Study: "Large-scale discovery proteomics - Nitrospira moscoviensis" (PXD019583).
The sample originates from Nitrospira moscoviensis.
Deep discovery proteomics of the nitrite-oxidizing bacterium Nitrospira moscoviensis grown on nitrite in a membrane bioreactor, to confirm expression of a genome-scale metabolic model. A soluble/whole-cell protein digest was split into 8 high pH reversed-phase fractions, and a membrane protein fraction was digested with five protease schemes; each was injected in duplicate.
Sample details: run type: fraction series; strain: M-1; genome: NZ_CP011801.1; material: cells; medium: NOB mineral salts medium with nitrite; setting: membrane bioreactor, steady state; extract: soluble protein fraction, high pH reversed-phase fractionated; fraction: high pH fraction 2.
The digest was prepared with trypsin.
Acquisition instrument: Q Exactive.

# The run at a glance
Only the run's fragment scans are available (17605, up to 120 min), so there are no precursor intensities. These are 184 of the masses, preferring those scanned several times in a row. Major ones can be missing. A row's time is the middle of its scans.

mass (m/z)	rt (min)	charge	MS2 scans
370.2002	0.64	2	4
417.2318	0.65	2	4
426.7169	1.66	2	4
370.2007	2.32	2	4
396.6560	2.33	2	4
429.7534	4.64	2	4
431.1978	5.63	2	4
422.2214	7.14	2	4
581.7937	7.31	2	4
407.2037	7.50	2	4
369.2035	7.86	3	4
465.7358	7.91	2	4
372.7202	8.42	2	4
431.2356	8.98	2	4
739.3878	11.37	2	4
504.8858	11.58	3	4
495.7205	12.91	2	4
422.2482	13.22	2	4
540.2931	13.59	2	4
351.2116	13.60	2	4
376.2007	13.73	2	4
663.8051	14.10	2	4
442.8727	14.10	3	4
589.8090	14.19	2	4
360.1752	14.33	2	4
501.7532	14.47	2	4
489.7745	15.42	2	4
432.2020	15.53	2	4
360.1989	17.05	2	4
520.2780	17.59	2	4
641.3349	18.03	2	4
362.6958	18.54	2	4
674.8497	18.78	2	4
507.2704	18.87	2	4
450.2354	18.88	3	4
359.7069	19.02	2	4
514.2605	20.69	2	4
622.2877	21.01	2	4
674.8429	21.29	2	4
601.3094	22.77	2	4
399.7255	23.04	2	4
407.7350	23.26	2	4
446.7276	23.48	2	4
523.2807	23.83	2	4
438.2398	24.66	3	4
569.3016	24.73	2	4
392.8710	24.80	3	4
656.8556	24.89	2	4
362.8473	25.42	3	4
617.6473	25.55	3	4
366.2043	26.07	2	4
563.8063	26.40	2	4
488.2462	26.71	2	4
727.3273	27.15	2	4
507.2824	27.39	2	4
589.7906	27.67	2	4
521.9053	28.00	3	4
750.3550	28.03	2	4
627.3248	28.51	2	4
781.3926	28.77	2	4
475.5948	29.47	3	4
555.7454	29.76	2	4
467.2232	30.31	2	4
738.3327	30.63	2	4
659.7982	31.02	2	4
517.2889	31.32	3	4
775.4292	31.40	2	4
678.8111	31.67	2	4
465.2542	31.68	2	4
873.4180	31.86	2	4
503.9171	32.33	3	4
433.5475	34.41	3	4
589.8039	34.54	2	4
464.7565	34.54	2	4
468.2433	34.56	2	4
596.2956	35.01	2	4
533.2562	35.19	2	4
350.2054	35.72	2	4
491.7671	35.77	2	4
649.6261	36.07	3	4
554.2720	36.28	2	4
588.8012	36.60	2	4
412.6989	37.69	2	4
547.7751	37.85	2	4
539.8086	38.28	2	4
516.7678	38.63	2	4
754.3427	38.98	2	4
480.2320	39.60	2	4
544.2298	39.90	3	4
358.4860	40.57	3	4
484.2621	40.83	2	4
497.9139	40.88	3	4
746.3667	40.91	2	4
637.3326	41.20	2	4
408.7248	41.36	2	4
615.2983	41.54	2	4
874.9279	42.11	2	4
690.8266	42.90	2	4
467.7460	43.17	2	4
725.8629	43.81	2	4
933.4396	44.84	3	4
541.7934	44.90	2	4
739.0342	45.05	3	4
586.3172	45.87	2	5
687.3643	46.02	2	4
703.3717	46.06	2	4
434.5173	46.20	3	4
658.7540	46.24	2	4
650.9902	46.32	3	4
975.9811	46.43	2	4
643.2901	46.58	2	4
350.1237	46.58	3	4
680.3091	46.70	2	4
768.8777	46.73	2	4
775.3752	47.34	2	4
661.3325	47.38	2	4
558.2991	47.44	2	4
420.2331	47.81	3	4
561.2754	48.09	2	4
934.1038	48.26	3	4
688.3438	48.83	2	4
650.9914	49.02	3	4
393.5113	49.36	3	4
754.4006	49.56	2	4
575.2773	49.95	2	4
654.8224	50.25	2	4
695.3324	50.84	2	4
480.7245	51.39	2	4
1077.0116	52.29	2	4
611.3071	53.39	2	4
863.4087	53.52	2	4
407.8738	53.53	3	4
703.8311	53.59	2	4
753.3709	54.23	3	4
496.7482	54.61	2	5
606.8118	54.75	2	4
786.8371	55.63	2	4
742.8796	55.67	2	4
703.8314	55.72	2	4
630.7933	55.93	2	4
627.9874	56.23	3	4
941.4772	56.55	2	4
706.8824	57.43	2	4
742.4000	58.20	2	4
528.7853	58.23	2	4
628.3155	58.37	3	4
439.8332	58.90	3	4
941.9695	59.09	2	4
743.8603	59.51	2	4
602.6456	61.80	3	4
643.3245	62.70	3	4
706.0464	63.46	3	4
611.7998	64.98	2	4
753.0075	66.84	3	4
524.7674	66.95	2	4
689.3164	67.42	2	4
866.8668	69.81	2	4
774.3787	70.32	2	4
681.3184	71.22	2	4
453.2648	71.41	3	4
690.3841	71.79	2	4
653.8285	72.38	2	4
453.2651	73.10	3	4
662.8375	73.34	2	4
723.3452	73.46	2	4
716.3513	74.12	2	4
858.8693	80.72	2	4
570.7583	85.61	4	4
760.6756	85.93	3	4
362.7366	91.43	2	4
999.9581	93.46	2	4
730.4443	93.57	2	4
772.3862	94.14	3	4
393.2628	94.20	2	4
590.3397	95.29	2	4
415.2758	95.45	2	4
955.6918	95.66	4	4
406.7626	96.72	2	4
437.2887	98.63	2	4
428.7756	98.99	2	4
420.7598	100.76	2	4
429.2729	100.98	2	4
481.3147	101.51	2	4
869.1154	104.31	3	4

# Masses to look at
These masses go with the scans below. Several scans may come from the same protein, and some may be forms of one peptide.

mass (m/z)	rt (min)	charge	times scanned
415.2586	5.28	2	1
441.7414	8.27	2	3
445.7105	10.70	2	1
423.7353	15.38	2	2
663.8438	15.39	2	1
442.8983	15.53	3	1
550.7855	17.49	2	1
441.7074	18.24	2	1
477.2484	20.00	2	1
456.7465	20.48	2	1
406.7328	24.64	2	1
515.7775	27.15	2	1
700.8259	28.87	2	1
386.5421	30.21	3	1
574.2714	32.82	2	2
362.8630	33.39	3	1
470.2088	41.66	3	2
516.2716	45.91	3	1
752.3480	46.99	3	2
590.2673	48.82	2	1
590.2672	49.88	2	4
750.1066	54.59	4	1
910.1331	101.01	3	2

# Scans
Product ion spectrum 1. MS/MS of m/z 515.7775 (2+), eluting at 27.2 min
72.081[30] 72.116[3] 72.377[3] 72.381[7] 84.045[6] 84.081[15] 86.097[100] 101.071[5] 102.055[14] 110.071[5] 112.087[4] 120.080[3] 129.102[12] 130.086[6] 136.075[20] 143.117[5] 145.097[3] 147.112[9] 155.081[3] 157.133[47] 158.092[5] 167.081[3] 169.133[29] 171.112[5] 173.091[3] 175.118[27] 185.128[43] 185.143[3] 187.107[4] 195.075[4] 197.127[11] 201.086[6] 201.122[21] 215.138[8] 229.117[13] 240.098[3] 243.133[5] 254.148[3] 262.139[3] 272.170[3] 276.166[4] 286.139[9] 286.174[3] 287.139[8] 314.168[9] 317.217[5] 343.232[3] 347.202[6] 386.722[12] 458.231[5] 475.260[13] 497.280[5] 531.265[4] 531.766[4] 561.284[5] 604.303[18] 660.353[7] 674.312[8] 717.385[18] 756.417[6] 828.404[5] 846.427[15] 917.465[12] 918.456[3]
Likeliest peptide: LAELEQATR, almost certain
From: Endonuclease MutS2 (mutS, A0A0K2GA17)
Annotated peaks:
m/z 84.05: imm. E-H2O
m/z 86.10: imm. L/I
m/z 101.07: imm. Q
m/z 102.06: imm. E
m/z 112.09: imm. R-NH3
m/z 145.10: internal AT-CO
m/z 155.08: internal AT-H2O
m/z 157.13: a2
m/z 158.09: y1-NH3
m/z 173.09: internal AT
m/z 175.12: y1
m/z 185.13: b2
m/z 201.09: internal AE
m/z 215.14: internal EL-CO
m/z 243.13: internal EL
m/z 276.17: y2
m/z 286.17: a3
m/z 314.17: b3
m/z 347.20: y3
m/z 458.23: y4-NH3
m/z 475.26: y4
m/z 604.30: y5
m/z 717.39: y6
m/z 846.43: y7
m/z 917.47: y8

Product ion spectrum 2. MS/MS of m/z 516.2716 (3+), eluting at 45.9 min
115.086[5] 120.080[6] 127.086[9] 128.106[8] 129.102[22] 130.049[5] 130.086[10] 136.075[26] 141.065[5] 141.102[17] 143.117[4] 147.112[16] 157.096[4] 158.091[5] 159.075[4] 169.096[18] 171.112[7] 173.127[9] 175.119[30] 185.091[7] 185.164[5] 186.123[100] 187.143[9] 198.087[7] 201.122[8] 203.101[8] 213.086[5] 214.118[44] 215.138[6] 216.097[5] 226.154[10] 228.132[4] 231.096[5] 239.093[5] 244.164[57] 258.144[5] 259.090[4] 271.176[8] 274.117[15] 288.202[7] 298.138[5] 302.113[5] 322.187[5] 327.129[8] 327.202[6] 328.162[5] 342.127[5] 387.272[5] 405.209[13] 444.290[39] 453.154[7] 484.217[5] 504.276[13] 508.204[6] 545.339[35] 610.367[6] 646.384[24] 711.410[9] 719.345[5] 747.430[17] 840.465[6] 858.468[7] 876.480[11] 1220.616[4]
Likeliest peptide: NVIGGTEETTTGVIR, almost certain
From: Adenosylhomocysteinase (ahcY, A0A0K2G8F8)
Annotated peaks:
m/z 129.10: internal GV-CO
m/z 141.07: internal GT-H2O
m/z 143.12: internal IG-CO
m/z 157.10: internal GV
m/z 158.09: y1-NH3
m/z 159.08: internal GT
m/z 171.11: internal IG
m/z 175.12: y1
m/z 185.09: internal TT-H2O
m/z 186.12: a2
m/z 198.09: internal GGT-H2O
m/z 203.10: internal TT
m/z 213.09: internal TE-H2O
m/z 214.12: b2
m/z 216.10: internal GGT
m/z 228.13: internal IGG
m/z 231.10: internal TE
m/z 258.14: internal TGV
m/z 259.09: internal EE
m/z 271.18: y2-NH3
m/z 288.20: y2
m/z 327.20: b3
m/z 387.27: y3
m/z 444.29: y4
m/z 545.34: y5
m/z 646.38: y6
m/z 747.43: y7
m/z 858.47: y8-H2O
m/z 876.48: y8
m/z 1220.62: y12

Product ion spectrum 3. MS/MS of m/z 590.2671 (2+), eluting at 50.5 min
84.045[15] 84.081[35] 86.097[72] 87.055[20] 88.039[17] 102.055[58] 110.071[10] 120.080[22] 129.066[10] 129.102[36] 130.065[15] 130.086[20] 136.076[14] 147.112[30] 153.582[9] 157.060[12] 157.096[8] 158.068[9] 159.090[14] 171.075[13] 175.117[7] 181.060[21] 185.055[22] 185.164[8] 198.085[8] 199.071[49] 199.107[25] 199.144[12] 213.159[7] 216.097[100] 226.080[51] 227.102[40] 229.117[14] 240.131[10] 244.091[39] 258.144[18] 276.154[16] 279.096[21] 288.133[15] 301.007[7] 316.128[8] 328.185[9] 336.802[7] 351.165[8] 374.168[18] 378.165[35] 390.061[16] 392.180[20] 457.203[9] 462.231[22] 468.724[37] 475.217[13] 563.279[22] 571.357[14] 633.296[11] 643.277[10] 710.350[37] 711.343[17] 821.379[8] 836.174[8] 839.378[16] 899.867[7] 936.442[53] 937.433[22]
Likeliest peptide: NEPEFTWEK, almost certain
From: S-adenosylmethionine synthase (metK, A0A0K2G880)
Annotated peaks:
m/z 84.05: imm. E-H2O
m/z 84.08: imm. K-NH3
m/z 87.06: a1
m/z 102.06: imm. E
m/z 120.08: imm. F
m/z 129.10: y1-H2O
m/z 130.09: y1-NH3
m/z 147.11: y1
m/z 159.09: imm. W
m/z 216.10: a2
m/z 226.08: b2-H2O
m/z 244.09: b2
m/z 258.14: y2-H2O
m/z 276.15: y2
m/z 374.17: internal PEF
m/z 378.17: internal EFT
m/z 462.23: y3
m/z 468.72: y7^2
m/z 475.22: internal PEFT
m/z 563.28: y4
m/z 710.35: y5
m/z 821.38: y6-H2O
m/z 936.44: y7

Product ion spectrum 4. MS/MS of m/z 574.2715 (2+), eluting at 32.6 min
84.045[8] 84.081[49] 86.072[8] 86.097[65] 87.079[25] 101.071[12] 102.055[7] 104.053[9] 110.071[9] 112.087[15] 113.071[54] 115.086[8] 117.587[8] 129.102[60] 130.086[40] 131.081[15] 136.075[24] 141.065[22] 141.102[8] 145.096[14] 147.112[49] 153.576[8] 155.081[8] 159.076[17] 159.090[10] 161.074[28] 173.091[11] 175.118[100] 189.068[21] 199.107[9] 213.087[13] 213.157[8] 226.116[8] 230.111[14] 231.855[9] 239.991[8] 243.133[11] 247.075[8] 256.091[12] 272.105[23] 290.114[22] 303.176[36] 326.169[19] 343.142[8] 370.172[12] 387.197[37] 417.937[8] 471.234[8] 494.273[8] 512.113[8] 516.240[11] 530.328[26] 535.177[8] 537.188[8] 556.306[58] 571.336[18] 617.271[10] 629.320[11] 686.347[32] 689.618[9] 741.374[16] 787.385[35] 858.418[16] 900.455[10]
Likeliest peptide: GMTATGLEPDR, almost certain
From: CBS domain-containing protein (NITMOv2_1283, A0A0K2G9R5)
Annotated peaks:
m/z 84.05: imm. E-H2O
m/z 86.10: imm. L/I
m/z 102.06: imm. E
m/z 104.05: imm. M
m/z 112.09: imm. R-NH3
m/z 161.07: a2
m/z 175.12: y1
m/z 189.07: b2
m/z 230.11: internal ATG
m/z 272.11: b3-H2O
m/z 290.11: b3
m/z 343.14: b4-H2O
m/z 370.17: y3-NH3
m/z 387.20: y3
m/z 471.23: y9-H2O^2
m/z 516.24: y4
m/z 629.32: y5
m/z 686.35: y6
m/z 787.39: y7
m/z 858.42: y8

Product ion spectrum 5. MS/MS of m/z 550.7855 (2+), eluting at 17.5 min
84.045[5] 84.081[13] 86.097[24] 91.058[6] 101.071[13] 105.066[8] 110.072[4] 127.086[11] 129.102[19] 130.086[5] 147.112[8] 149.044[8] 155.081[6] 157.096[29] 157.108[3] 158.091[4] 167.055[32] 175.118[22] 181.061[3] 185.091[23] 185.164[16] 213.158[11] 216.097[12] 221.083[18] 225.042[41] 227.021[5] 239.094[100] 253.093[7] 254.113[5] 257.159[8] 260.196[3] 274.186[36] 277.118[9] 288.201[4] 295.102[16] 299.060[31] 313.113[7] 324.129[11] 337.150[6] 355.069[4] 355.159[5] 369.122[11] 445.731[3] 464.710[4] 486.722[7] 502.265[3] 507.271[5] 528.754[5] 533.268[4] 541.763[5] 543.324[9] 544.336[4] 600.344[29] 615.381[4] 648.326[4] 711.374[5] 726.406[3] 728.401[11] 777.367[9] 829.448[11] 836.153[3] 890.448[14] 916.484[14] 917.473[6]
Likeliest peptide: SPSTQGPTGIR, almost certain
From: Endonuclease MutS2 (mutS, A0A0K2GA17)
Annotated peaks:
m/z 84.05: imm. Q-NH3
m/z 86.10: imm. L/I
m/z 101.07: imm. Q
m/z 157.10: a2
m/z 157.11: y1-H2O
m/z 158.09: y1-NH3
m/z 175.12: y1
m/z 185.09: b2
m/z 254.11: b3-H2O
m/z 288.20: y2
m/z 355.16: b4-H2O
m/z 507.27: y10^2
m/z 543.32: y5
m/z 600.34: y6
m/z 711.37: y7-NH3
m/z 728.40: y7
m/z 829.45: y8
m/z 916.48: y9

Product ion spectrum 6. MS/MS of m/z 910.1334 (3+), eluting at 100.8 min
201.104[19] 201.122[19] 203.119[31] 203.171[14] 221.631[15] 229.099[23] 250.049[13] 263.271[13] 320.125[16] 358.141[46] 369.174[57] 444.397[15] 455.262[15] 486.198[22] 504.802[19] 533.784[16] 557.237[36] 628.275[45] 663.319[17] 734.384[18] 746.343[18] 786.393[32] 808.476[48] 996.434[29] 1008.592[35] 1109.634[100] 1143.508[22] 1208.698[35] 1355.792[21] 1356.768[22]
Likeliest peptide: VMPMEQAAPVGDFFVTVTGNIHVIR, highly likely
From: Adenosylhomocysteinase (ahcY, A0A0K2G8F8)
Annotated peaks:
m/z 203.12: a2
m/z 320.13: internal GDF
m/z 358.14: internal PME
m/z 369.17: internal PVGD
m/z 455.26: y8^2
m/z 486.20: internal PMEQ
m/z 504.80: y9^2
m/z 557.24: internal PMEQA
m/z 628.28: internal PMEQAA
m/z 808.48: y7
m/z 1008.59: y9
m/z 1109.63: y10
m/z 1208.70: y11
m/z 1355.79: y12

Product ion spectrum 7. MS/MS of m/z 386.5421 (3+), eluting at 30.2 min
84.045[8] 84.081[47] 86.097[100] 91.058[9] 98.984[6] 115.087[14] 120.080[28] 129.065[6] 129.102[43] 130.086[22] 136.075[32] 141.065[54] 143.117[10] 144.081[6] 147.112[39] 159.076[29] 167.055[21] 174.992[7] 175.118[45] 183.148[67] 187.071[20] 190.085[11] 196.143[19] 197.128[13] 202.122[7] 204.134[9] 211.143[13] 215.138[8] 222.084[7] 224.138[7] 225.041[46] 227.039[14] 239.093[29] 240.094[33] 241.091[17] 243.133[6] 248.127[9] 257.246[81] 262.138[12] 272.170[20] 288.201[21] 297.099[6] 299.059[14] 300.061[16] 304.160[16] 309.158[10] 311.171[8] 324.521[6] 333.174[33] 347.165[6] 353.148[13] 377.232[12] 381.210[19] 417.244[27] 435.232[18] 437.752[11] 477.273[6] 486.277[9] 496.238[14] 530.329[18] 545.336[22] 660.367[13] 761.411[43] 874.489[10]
Likeliest peptide: ADPITDKIER, almost certain
From: Putative Murein hydrolase EnvC (NITMOv2_3559, A0A0K2GG90)
Annotated peaks:
m/z 84.05: imm. E-H2O
m/z 84.08: imm. K-NH3
m/z 86.10: imm. L/I
m/z 159.08: a2
m/z 175.12: y1
m/z 187.07: b2
m/z 304.16: y2
m/z 324.52: y8^3
m/z 381.21: y6^2
m/z 417.24: y3
m/z 437.75: y7^2
m/z 477.27: y8-H2O^2
m/z 486.28: y8^2
m/z 545.34: y4
m/z 660.37: y5
m/z 761.41: y6
m/z 874.49: y7

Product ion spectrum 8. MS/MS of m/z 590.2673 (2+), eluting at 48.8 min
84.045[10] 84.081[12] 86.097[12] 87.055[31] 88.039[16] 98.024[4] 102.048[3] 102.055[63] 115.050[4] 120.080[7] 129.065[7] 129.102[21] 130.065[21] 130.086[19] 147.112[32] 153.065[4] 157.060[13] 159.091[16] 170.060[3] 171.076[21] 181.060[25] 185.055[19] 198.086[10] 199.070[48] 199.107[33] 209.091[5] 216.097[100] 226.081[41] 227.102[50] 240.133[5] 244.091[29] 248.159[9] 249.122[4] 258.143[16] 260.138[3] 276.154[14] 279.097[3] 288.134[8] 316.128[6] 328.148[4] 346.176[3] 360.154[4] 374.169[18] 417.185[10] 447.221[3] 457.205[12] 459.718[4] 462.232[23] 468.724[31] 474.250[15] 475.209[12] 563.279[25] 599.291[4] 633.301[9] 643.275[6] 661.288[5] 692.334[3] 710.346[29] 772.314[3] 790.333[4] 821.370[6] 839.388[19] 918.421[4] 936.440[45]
The same precursor as scan 3, but 2 min earlier. Shared peaks include scan 3's b2, y1, y2, y3, y4, y5, y7 and y7^2.
Likeliest peptide: NEPEFTWEK, almost certain
From: S-adenosylmethionine synthase (metK, A0A0K2G880)
Annotated peaks:
m/z 84.05: imm. E-H2O
m/z 84.08: imm. K-NH3
m/z 87.06: a1
m/z 102.06: imm. E
m/z 120.08: imm. F
m/z 129.10: y1-H2O
m/z 130.09: y1-NH3
m/z 147.11: y1
m/z 159.09: imm. W
m/z 199.11: internal EP-CO
m/z 209.09: internal EP-H2O
m/z 216.10: a2
m/z 226.08: b2-H2O
m/z 227.10: internal EP
m/z 244.09: b2
m/z 249.12: internal FT
m/z 258.14: y2-H2O
m/z 260.14: internal TW-CO
m/z 276.15: y2
m/z 288.13: internal TW
m/z 316.13: internal WE
m/z 374.17: internal PEF
m/z 459.72: y7-H2O^2
m/z 462.23: y3
m/z 468.72: y7^2
m/z 563.28: y4
m/z 692.33: y5-H2O
m/z 710.35: y5
m/z 790.33: internal PEFTWE
m/z 839.39: y6
m/z 936.44: y7

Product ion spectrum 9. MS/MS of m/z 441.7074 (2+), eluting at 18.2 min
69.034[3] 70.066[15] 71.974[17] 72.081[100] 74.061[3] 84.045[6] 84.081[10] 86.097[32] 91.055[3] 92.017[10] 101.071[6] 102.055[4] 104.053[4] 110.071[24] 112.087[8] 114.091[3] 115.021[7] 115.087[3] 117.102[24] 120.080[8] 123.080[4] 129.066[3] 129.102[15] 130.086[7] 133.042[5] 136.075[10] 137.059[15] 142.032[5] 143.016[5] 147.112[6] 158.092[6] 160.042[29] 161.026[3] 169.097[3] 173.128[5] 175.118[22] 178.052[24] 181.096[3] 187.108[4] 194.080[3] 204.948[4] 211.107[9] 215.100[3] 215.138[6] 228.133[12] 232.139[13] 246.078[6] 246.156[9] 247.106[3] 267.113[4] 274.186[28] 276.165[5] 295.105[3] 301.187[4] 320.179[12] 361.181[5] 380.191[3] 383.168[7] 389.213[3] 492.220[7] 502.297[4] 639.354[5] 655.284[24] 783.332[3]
Likeliest peptide: VQYMEGR, almost certain
From: Putative Murein hydrolase EnvC (NITMOv2_3559, A0A0K2GG90)
Annotated peaks:
m/z 72.08: imm. V
m/z 84.05: imm. E-H2O
m/z 101.07: imm. Q
m/z 102.06: imm. E
m/z 104.05: imm. M
m/z 112.09: imm. R-NH3
m/z 136.08: imm. Y
m/z 158.09: y1-NH3
m/z 175.12: y1
m/z 211.11: b2-NH3
m/z 228.13: b2
m/z 232.14: y2
m/z 361.18: y3
m/z 383.17: y6-H2O^2
m/z 492.22: y4
m/z 655.28: y5
m/z 783.33: y6

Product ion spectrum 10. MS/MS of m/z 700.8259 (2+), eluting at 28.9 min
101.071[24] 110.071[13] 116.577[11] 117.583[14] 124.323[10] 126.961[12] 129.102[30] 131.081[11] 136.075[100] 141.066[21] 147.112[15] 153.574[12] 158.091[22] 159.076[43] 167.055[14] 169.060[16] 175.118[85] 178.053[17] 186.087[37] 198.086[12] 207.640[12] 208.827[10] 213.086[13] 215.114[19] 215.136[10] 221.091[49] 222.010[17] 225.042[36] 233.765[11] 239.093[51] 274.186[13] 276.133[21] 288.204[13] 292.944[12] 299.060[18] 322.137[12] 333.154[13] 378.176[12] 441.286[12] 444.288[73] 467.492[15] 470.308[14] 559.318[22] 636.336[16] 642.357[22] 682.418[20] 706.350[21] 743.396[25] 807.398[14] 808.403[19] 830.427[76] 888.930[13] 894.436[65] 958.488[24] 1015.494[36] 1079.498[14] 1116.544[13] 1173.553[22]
Likeliest peptide: YGTGQSTM(ox)DGIVR, almost certain
From: Adenosylhomocysteinase (ahcY, A0A0K2G8F8)
Annotated peaks:
m/z 101.07: imm. Q
m/z 136.08: imm. Y
m/z 158.09: y1-NH3
m/z 175.12: y1
m/z 221.09: b2
m/z 274.19: y2
m/z 322.14: b3
m/z 444.29: y4
m/z 559.32: y5
m/z 642.36: y6-CH4SO
m/z 706.35: y6
m/z 743.40: y7-CH4SO
m/z 807.40: y7
m/z 830.43: y8-CH4SO
m/z 894.44: y8
m/z 958.49: y9-CH4SO
m/z 1079.50: y10

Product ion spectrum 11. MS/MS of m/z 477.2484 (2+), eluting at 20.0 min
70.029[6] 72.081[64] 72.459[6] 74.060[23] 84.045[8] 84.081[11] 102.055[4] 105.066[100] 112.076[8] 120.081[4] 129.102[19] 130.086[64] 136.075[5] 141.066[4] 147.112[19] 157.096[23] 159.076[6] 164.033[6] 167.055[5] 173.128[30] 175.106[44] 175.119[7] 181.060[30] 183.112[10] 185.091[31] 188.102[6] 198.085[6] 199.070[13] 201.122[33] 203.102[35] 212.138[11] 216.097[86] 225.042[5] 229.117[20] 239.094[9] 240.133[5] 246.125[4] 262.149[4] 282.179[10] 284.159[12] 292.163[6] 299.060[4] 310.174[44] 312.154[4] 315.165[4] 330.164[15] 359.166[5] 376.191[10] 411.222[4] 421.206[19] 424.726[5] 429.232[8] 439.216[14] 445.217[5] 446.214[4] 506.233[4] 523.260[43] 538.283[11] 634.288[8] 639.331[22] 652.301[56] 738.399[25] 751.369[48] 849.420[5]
Likeliest peptide: SQVTVEYK, almost certain
From: S-adenosylmethionine synthase (metK, A0A0K2G880)
Annotated peaks:
m/z 72.08: imm. V
m/z 74.06: imm. T
m/z 84.05: imm. E-H2O
m/z 84.08: imm. K-NH3
m/z 102.06: imm. E
m/z 129.10: y1-H2O
m/z 130.09: y1-NH3
m/z 136.08: imm. Y
m/z 147.11: y1
m/z 188.10: a2
m/z 198.09: b2-H2O
m/z 199.07: b2-NH3
m/z 216.10: b2
m/z 292.16: y2-H2O
m/z 310.17: y2
m/z 312.15: internal TVE-H2O
m/z 315.17: b3
m/z 330.16: internal TVE
m/z 421.21: y3-H2O
m/z 424.73: y7-H2O^2
m/z 429.23: internal VTVE
m/z 439.22: y3
m/z 538.28: y4
m/z 639.33: y5
m/z 738.40: y6
Probably mixed in: TTVEFNSR [z=2] - y1 175.12, b2 203.10, y2 262.15, y3 376.19, y4 523.26, y5 652.30, y6 751.37

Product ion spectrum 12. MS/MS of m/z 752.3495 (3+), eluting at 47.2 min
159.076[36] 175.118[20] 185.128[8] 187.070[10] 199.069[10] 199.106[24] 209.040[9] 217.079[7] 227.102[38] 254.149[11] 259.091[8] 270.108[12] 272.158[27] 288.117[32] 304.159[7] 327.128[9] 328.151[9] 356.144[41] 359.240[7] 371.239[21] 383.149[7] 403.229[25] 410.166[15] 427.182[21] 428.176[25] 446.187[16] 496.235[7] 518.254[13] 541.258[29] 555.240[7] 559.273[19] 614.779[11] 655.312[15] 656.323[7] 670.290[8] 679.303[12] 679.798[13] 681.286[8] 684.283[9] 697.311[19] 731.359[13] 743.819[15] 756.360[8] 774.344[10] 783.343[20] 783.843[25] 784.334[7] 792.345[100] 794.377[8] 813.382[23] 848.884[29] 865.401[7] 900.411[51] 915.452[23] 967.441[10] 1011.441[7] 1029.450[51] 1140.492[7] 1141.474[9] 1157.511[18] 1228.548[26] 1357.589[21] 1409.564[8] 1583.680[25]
Likeliest peptide: TGESALLPEEAQESGTHDVER, almost certain
From: CBS domain-containing protein (NITMOv2_1283, A0A0K2G9R5)
Annotated peaks:
m/z 159.08: b2
m/z 175.12: y1
m/z 185.13: internal AL
m/z 187.07: internal GE
m/z 199.07: internal ES-H2O
m/z 199.11: internal PE-CO
m/z 217.08: internal ES
m/z 227.10: internal PE
m/z 254.15: internal SAL-H2O
m/z 259.09: internal EE
m/z 270.11: b3-H2O
m/z 272.16: internal SAL
m/z 288.12: b3
m/z 304.16: y2
m/z 356.14: internal PEE
m/z 403.23: y3
m/z 427.18: internal PEEA
m/z 428.18: b5-H2O
m/z 446.19: b5
m/z 518.25: y4
m/z 541.26: b6-H2O
m/z 555.24: internal PEEAQ
m/z 559.27: b6
m/z 614.78: y11^2
m/z 655.31: y5
m/z 670.29: y12-H2O^2
m/z 679.30: y12^2
m/z 679.80: y12^2 iso1
m/z 684.28: internal PEEAQE
m/z 743.82: y13^2
m/z 756.36: y6
m/z 783.34: y14-H2O^2
m/z 783.84: y14-H2O^2 iso1
m/z 792.35: y14^2
m/z 813.38: y7
m/z 848.88: y15^2
m/z 900.41: y8
m/z 967.44: b19-H2O^2
m/z 1011.44: y9-H2O
m/z 1029.45: y9
m/z 1140.49: y10-NH3
m/z 1157.51: y10
m/z 1228.55: y11
m/z 1357.59: y12
m/z 1583.68: y14

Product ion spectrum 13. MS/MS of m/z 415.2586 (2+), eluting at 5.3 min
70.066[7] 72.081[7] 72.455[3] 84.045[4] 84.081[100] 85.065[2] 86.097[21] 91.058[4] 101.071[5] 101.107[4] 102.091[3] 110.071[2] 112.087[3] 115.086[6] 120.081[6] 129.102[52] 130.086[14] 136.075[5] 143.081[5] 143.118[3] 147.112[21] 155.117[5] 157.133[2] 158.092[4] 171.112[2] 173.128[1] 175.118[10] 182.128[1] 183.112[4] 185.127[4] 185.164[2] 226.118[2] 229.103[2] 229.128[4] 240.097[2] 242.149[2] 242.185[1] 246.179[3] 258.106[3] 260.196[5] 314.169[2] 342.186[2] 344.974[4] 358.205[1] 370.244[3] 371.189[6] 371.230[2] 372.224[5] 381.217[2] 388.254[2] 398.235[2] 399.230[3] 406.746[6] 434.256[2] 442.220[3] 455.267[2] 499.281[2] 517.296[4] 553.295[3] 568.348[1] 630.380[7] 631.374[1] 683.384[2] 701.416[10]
Likeliest peptide: KALEQLK, almost certain
From: Putative Murein hydrolase EnvC (NITMOv2_3559, A0A0K2GG90)
Annotated peaks:
m/z 84.05: imm. E-H2O
m/z 84.08: imm. K-NH3
m/z 86.10: imm. L/I
m/z 101.07: imm. Q
m/z 101.11: a1
m/z 129.10: y1-H2O
m/z 130.09: y1-NH3
m/z 147.11: y1
m/z 182.13: b2-H2O
m/z 183.11: b2-NH3
m/z 242.19: y2-H2O
m/z 260.20: y2
m/z 314.17: internal ALE
m/z 370.24: y3-H2O
m/z 371.19: internal LEQ
m/z 371.23: y3-NH3
m/z 388.25: y3
m/z 406.75: precursor-NH3^2
m/z 499.28: y4-H2O
m/z 517.30: y4
m/z 553.30: b5-NH3
m/z 630.38: y5
m/z 701.42: y6

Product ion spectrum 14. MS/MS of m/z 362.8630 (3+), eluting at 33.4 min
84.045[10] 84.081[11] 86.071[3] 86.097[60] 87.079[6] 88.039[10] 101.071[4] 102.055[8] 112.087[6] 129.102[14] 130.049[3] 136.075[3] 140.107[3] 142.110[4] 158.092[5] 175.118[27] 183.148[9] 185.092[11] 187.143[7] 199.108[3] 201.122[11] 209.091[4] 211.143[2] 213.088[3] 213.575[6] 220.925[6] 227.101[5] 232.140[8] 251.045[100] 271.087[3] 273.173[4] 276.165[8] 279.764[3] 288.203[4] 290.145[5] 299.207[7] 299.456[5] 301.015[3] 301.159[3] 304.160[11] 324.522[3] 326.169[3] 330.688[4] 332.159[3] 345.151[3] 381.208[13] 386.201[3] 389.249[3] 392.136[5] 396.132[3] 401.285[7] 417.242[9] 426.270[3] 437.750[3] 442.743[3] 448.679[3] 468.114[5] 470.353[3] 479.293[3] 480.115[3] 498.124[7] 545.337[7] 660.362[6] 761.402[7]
Compared with scan 7, this peptide measures about 71.04 Da lighter. The peaks in common include that scan's y2, y3, y4, y5, y6, y6^2, y7^2 and y8^3.
Likeliest peptide: DPITDKIER, almost certain
From: Putative Murein hydrolase EnvC (NITMOv2_3559, A0A0K2GG90)
Annotated peaks:
m/z 84.05: imm. E-H2O
m/z 84.08: imm. K-NH3
m/z 86.10: imm. L/I
m/z 88.04: a1
m/z 102.06: imm. E
m/z 112.09: imm. R-NH3
m/z 158.09: y1-NH3
m/z 175.12: y1
m/z 185.09: a2
m/z 213.09: b2
m/z 273.17: y4^2
m/z 304.16: y2
m/z 324.52: y8^3
m/z 326.17: b3
m/z 330.69: y5^2
m/z 381.21: y6^2
m/z 417.24: y3
m/z 437.75: y7^2
m/z 545.34: y4
m/z 660.36: y5
m/z 761.40: y6

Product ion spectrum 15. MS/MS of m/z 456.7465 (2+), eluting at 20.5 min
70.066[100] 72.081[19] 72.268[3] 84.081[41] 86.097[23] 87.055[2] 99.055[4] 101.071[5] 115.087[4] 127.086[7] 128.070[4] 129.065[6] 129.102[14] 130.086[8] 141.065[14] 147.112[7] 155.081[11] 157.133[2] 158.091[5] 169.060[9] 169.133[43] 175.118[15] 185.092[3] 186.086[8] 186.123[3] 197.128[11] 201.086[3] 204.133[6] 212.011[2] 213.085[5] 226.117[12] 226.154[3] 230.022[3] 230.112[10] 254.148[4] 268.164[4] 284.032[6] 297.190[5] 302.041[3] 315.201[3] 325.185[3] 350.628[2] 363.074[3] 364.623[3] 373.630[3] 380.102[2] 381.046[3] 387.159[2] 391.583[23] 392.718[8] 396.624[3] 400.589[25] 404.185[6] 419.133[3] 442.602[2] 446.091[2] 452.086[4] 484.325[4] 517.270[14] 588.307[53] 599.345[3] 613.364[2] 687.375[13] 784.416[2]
Likeliest peptide: AGPVALNDR, almost certain
From: Endonuclease MutS2 (mutS, A0A0K2GA17)
Annotated peaks:
m/z 70.07: imm. P
m/z 72.08: imm. V
m/z 86.10: imm. L/I
m/z 87.06: imm. N
m/z 101.07: a2
m/z 127.09: internal GP-CO
m/z 129.07: b2
m/z 155.08: internal GP
m/z 158.09: y1-NH3
m/z 169.13: internal PV-CO
m/z 175.12: y1
m/z 197.13: internal PV
m/z 226.12: b3
m/z 254.15: internal GPV
m/z 268.16: internal PVA
m/z 297.19: a4
m/z 325.19: b4
m/z 387.16: y3-NH3
m/z 392.72: y7^2
m/z 404.19: y3
m/z 517.27: y4
m/z 588.31: y5
m/z 687.38: y6

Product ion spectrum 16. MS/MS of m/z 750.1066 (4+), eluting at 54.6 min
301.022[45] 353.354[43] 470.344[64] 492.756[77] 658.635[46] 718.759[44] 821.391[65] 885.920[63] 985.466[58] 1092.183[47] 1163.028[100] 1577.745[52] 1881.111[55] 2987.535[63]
Likeliest peptide: TGESALLPEEAQESGTHDVERESLQQR selected as M+1, about even
From: CBS domain-containing protein (NITMOv2_1283, A0A0K2G9R5), if the peptide is right
Annotated peaks:
m/z 821.39: y14^2
m/z 885.92: y15^2
m/z 985.47: y17^2
m/z 1163.03: y20^2

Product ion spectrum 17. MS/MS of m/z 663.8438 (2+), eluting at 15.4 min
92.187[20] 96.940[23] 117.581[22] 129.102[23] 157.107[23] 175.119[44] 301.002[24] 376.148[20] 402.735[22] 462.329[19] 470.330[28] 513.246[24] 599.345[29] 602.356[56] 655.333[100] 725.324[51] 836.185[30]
Likeliest peptide: RQNNPDNVTLR, highly likely
From: Nucleotidyl transferase AbiEii/AbiGii toxin family protein (NITMOv2_3122, A0A0K2GEZ1)
Annotated peaks:
m/z 157.11: y1-H2O
m/z 175.12: y1
m/z 513.25: b4
m/z 602.36: y5
m/z 655.33: precursor-NH3^2
m/z 725.32: b6

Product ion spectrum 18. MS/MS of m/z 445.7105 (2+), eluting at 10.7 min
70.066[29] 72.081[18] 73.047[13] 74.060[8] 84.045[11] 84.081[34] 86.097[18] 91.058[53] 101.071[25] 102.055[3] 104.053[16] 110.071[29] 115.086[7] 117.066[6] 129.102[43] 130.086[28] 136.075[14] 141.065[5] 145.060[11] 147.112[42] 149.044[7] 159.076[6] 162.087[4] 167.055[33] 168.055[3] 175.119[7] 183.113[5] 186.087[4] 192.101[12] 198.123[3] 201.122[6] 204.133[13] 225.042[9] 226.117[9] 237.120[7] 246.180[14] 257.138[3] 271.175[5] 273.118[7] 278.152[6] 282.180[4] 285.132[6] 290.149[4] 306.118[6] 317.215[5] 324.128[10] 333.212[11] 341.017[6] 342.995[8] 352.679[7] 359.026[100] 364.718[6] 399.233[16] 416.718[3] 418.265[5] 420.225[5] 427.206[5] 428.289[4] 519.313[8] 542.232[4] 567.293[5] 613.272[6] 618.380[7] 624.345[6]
Likeliest peptide: GEHFAAMK, almost certain
From: Adenosylhomocysteinase (ahcY, A0A0K2G8F8)
Annotated peaks:
m/z 84.05: imm. E-H2O
m/z 84.08: imm. K-NH3
m/z 102.06: imm. E
m/z 104.05: imm. M
m/z 110.07: imm. H
m/z 129.10: y1-H2O
m/z 130.09: y1-NH3
m/z 147.11: y1
m/z 159.08: a2
m/z 278.15: y2
m/z 290.15: internal FAA
m/z 306.12: b3-H2O
m/z 324.13: b3
m/z 352.68: y6^2
m/z 420.23: y4
m/z 427.21: internal HFAA
m/z 542.23: b5
m/z 567.29: y5
m/z 613.27: b6

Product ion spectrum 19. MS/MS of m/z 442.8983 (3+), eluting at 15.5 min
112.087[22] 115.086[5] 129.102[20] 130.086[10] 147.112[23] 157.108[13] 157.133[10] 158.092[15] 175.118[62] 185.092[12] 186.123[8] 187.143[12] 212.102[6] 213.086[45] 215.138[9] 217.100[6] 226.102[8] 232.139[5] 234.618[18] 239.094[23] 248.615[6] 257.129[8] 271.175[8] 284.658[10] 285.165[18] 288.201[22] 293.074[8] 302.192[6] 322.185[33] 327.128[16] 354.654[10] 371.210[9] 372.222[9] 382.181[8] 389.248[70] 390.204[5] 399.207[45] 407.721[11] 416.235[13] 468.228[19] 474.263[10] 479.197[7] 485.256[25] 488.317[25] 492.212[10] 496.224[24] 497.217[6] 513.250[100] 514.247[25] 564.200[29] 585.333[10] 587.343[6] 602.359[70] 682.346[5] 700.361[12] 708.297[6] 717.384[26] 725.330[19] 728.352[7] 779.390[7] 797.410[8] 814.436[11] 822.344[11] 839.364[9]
The same neutral mass as scan 17, at another charge and at about the same time. Shared peaks include scan 17's b4, b6, y1 and y5.
Likeliest peptide: RQNNPDNVTLR, almost certain
From: Nucleotidyl transferase AbiEii/AbiGii toxin family protein (NITMOv2_3122, A0A0K2GEZ1)
Annotated peaks:
m/z 112.09: imm. R-NH3
m/z 157.11: y1-H2O
m/z 158.09: y1-NH3
m/z 175.12: y1
m/z 185.09: internal PD-CO
m/z 186.12: y3-H2O^2
m/z 187.14: internal TL-CO
m/z 212.10: internal NP
m/z 213.09: internal PD
m/z 215.14: internal TL
m/z 248.62: b4-NH3^2
m/z 257.13: b4^2
m/z 271.18: y2-NH3
m/z 285.17: b2
m/z 288.20: y2
m/z 327.13: internal NPD
m/z 354.65: b6-NH3^2
m/z 371.21: a3
m/z 372.22: y3-NH3
m/z 382.18: b3-NH3
m/z 389.25: y3
m/z 399.21: b3
m/z 407.72: y7^2
m/z 485.26: a4
m/z 488.32: y4
m/z 496.22: b4-NH3
m/z 513.25: b4
m/z 585.33: y5-NH3
m/z 602.36: y5
m/z 700.36: y6-NH3
m/z 708.30: b6-NH3
m/z 717.38: y6
m/z 725.33: b6
m/z 797.41: y7-NH3
m/z 814.44: y7
m/z 822.34: b7-NH3
m/z 839.36: b7

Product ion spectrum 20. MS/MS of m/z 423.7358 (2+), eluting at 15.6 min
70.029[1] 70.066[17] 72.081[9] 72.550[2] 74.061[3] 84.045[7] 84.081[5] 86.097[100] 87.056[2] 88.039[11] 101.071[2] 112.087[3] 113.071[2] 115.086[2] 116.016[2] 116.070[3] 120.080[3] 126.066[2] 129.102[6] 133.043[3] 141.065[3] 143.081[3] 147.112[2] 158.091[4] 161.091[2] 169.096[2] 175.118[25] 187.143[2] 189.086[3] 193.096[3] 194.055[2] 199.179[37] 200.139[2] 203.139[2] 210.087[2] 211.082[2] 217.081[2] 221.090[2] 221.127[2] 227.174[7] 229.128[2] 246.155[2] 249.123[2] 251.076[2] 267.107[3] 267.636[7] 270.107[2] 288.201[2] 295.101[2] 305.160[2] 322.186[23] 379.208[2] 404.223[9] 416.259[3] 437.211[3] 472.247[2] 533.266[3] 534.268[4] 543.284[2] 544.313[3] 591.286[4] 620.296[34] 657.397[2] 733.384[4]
Likeliest peptide: LLSESAAR, almost certain
From: Endonuclease MutS2 (mutS, A0A0K2GA17)
Annotated peaks:
m/z 84.05: imm. E-H2O
m/z 86.10: imm. L/I
m/z 112.09: imm. R-NH3
m/z 115.09: internal AA-CO
m/z 143.08: internal AA
m/z 158.09: y1-NH3
m/z 175.12: y1
m/z 189.09: internal SE-CO
m/z 199.18: a2
m/z 217.08: internal SE
m/z 227.17: b2
m/z 229.13: y2-NH3
m/z 246.16: y2
m/z 404.22: y4
m/z 533.27: y5
m/z 620.30: y6
m/z 733.38: y7

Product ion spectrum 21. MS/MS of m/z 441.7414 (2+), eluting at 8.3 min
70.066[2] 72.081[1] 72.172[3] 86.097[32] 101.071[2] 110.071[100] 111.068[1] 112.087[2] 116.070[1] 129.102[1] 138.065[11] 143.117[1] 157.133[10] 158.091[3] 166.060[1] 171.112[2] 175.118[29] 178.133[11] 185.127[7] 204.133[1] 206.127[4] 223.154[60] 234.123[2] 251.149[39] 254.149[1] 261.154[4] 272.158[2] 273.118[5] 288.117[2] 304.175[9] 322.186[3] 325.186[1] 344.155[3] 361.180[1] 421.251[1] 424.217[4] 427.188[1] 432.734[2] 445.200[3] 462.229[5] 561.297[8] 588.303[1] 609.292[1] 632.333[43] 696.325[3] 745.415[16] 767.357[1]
Likeliest peptide: HLAVTADR, almost certain
From: CBS domain-containing protein (NITMOv2_1283, A0A0K2G9R5)
Annotated peaks:
m/z 72.08: imm. V
m/z 86.10: imm. L/I
m/z 110.07: imm. H
m/z 112.09: imm. R-NH3
m/z 143.12: internal AV-CO
m/z 157.13: internal LA-CO
m/z 158.09: y1-NH3
m/z 171.11: internal AV
m/z 175.12: y1
m/z 185.13: internal LA
m/z 223.15: a2
m/z 251.15: b2
m/z 254.15: internal AVT-H2O
m/z 272.16: internal AVT
m/z 273.12: y2-NH3
m/z 288.12: internal TAD
m/z 304.18: b3-H2O
m/z 322.19: b3
m/z 344.16: y3-NH3
m/z 361.18: y3
m/z 421.25: b4
m/z 432.73: precursor-H2O^2
m/z 445.20: y4-NH3
m/z 462.23: y4
m/z 561.30: y5
m/z 632.33: y6
m/z 745.42: y7

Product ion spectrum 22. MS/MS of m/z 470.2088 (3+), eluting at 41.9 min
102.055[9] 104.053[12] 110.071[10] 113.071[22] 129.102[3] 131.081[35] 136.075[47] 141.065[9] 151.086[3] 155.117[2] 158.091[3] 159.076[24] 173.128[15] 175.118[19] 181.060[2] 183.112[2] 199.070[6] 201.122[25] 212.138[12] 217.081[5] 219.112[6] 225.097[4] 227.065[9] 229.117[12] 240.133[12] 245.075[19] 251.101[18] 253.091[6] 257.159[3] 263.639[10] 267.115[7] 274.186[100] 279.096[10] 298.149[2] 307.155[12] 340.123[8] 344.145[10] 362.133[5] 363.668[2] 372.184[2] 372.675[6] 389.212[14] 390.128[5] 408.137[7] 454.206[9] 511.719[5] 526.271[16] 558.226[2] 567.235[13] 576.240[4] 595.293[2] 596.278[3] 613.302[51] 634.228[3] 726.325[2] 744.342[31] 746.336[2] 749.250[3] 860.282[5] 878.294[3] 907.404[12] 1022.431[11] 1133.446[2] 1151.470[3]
Likeliest peptide: GTVEDYMSHDVR, almost certain
From: CBS domain-containing protein (NITMOv2_1283, A0A0K2G9R5)
Annotated peaks:
m/z 102.06: imm. E
m/z 104.05: imm. M
m/z 110.07: imm. H
m/z 131.08: a2
m/z 136.08: imm. Y
m/z 141.07: b2-H2O
m/z 158.09: y1-NH3
m/z 159.08: b2
m/z 173.13: internal TV-CO
m/z 175.12: y1
m/z 183.11: internal TV-H2O
m/z 201.12: internal TV
m/z 217.08: internal ED-CO
m/z 225.10: internal SH
m/z 227.07: internal ED-H2O
m/z 229.12: internal VE
m/z 240.13: b3-H2O
m/z 245.08: internal ED
m/z 251.10: internal DY-CO
m/z 253.09: internal HD
m/z 257.16: y2-NH3
m/z 263.64: y4^2
m/z 274.19: y2
m/z 279.10: internal DY
m/z 298.15: y5-H2O^2
m/z 307.16: y5^2
m/z 340.12: internal SHD
m/z 344.15: internal VED
m/z 363.67: y6-H2O^2
m/z 372.18: y3-NH3
m/z 372.68: y6^2
m/z 389.21: y3
m/z 390.13: internal EDY-H2O
m/z 408.14: internal EDY
m/z 454.21: y7^2
m/z 511.72: y8^2
m/z 526.27: y4
m/z 567.24: y9-H2O^2
m/z 576.24: y9^2
m/z 595.29: y5-H2O
m/z 596.28: y5-NH3
m/z 613.30: y5
m/z 726.33: y6-H2O
m/z 744.34: y6
m/z 907.40: y7
m/z 1022.43: y8
m/z 1151.47: y9

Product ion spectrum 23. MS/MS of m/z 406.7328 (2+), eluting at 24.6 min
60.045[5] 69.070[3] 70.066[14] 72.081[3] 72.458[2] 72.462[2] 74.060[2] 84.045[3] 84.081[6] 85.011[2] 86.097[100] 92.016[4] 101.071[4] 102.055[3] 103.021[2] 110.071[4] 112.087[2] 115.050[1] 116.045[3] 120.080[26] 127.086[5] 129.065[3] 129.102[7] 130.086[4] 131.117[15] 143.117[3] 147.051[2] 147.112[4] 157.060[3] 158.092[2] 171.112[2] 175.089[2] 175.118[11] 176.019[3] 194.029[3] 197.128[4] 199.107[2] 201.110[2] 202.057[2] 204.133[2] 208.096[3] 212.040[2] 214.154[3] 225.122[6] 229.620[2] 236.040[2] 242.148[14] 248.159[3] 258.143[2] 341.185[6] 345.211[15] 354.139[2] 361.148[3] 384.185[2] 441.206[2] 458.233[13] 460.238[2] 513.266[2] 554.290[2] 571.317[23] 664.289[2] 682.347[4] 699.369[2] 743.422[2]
Likeliest peptide: IQLGPER, almost certain
From: Cell division protein FtsZ (ftsZ, A0A0K2G883)
Annotated peaks:
m/z 70.07: imm. P
m/z 84.05: imm. E-H2O
m/z 86.10: imm. L/I
m/z 101.07: imm. Q
m/z 102.06: imm. E
m/z 112.09: imm. R-NH3
m/z 143.12: internal LG-CO
m/z 158.09: y1-NH3
m/z 171.11: internal LG
m/z 175.12: y1
m/z 214.15: a2
m/z 225.12: b2-NH3
m/z 229.62: y4^2
m/z 242.15: b2
m/z 341.19: y6-H2O^2
m/z 384.19: y3-NH3
m/z 441.21: y4-NH3
m/z 458.23: y4
m/z 554.29: y5-NH3
m/z 571.32: y5
m/z 682.35: y6-NH3
m/z 699.37: y6

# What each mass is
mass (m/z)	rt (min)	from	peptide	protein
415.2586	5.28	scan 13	KALEQLK	Putative Murein hydrolase EnvC (A0A0K2GG90)
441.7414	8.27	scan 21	HLAVTADR	CBS domain-containing protein (A0A0K2G9R5)
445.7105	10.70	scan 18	GEHFAAMK	ahcY
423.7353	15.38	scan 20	LLSESAAR	mutS
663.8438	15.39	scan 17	RQNNPDNVTLR	Nucleotidyl transferase AbiEii/AbiGii toxin family protein (A0A0K2GEZ1)
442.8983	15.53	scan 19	RQNNPDNVTLR	Nucleotidyl transferase AbiEii/AbiGii toxin family protein (A0A0K2GEZ1)
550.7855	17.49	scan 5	SPSTQGPTGIR	mutS
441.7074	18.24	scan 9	VQYMEGR	Putative Murein hydrolase EnvC (A0A0K2GG90)
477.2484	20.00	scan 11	SQVTVEYK	metK
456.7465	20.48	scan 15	AGPVALNDR	mutS
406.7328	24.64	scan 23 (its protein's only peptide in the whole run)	IQLGPER	ftsZ (rests on one peptide)
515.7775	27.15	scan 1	LAELEQATR	mutS
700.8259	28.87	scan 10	YGTGQSTM(ox)DGIVR	ahcY
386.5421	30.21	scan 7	ADPITDKIER	Putative Murein hydrolase EnvC (A0A0K2GG90)
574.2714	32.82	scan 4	GMTATGLEPDR	CBS domain-containing protein (A0A0K2G9R5)
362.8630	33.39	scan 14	DPITDKIER	Putative Murein hydrolase EnvC (A0A0K2GG90)
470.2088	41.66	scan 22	GTVEDYMSHDVR	CBS domain-containing protein (A0A0K2G9R5)
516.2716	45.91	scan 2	NVIGGTEETTTGVIR	ahcY
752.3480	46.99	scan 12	TGESALLPEEAQESGTHDVER	CBS domain-containing protein (A0A0K2G9R5)
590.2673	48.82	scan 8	NEPEFTWEK	metK
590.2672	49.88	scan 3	NEPEFTWEK	metK
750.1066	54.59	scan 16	TGESALLPEEAQESGTHDVERESLQQR selected as M+1 (uncertain)	CBS domain-containing protein (A0A0K2G9R5), if the peptide is right
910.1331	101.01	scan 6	VMPMEQAAPVGDFFVTVTGNIHVIR	ahcY

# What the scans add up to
- Scans 1, 5, 15 and 20: 4 peptides of Endonuclease MutS2 (mutS, A0A0K2GA17). These scans cover residues 301-309, 414-421, 632-640 and 710-720 of its 809 residues.
- Scans 2, 6, 10 and 18: 4 peptides of Adenosylhomocysteinase (ahcY, A0A0K2G8F8). These scans cover residues 143-157, 187-199 and 253-285 of its 418 residues.
- Scans 3, 8 and 11: 2 peptides of S-adenosylmethionine synthase (metK, A0A0K2G880). These scans cover residues 163-170 and 361-369 of its 382 residues.
- Scans 4, 12, 21 and 22: 4 peptides of CBS domain-containing protein (NITMOv2_1283, A0A0K2G9R5). These scans cover residues 4-14, 100-120, 159-170 and 257-264 of its 283 residues. Scan 16 may belong here too.
- Scans 7, 9, 13 and 14: 4 peptides of Putative Murein hydrolase EnvC (NITMOv2_3559, A0A0K2GG90). These scans cover residues 25-34, 37-43 and 122-128 of its 393 residues.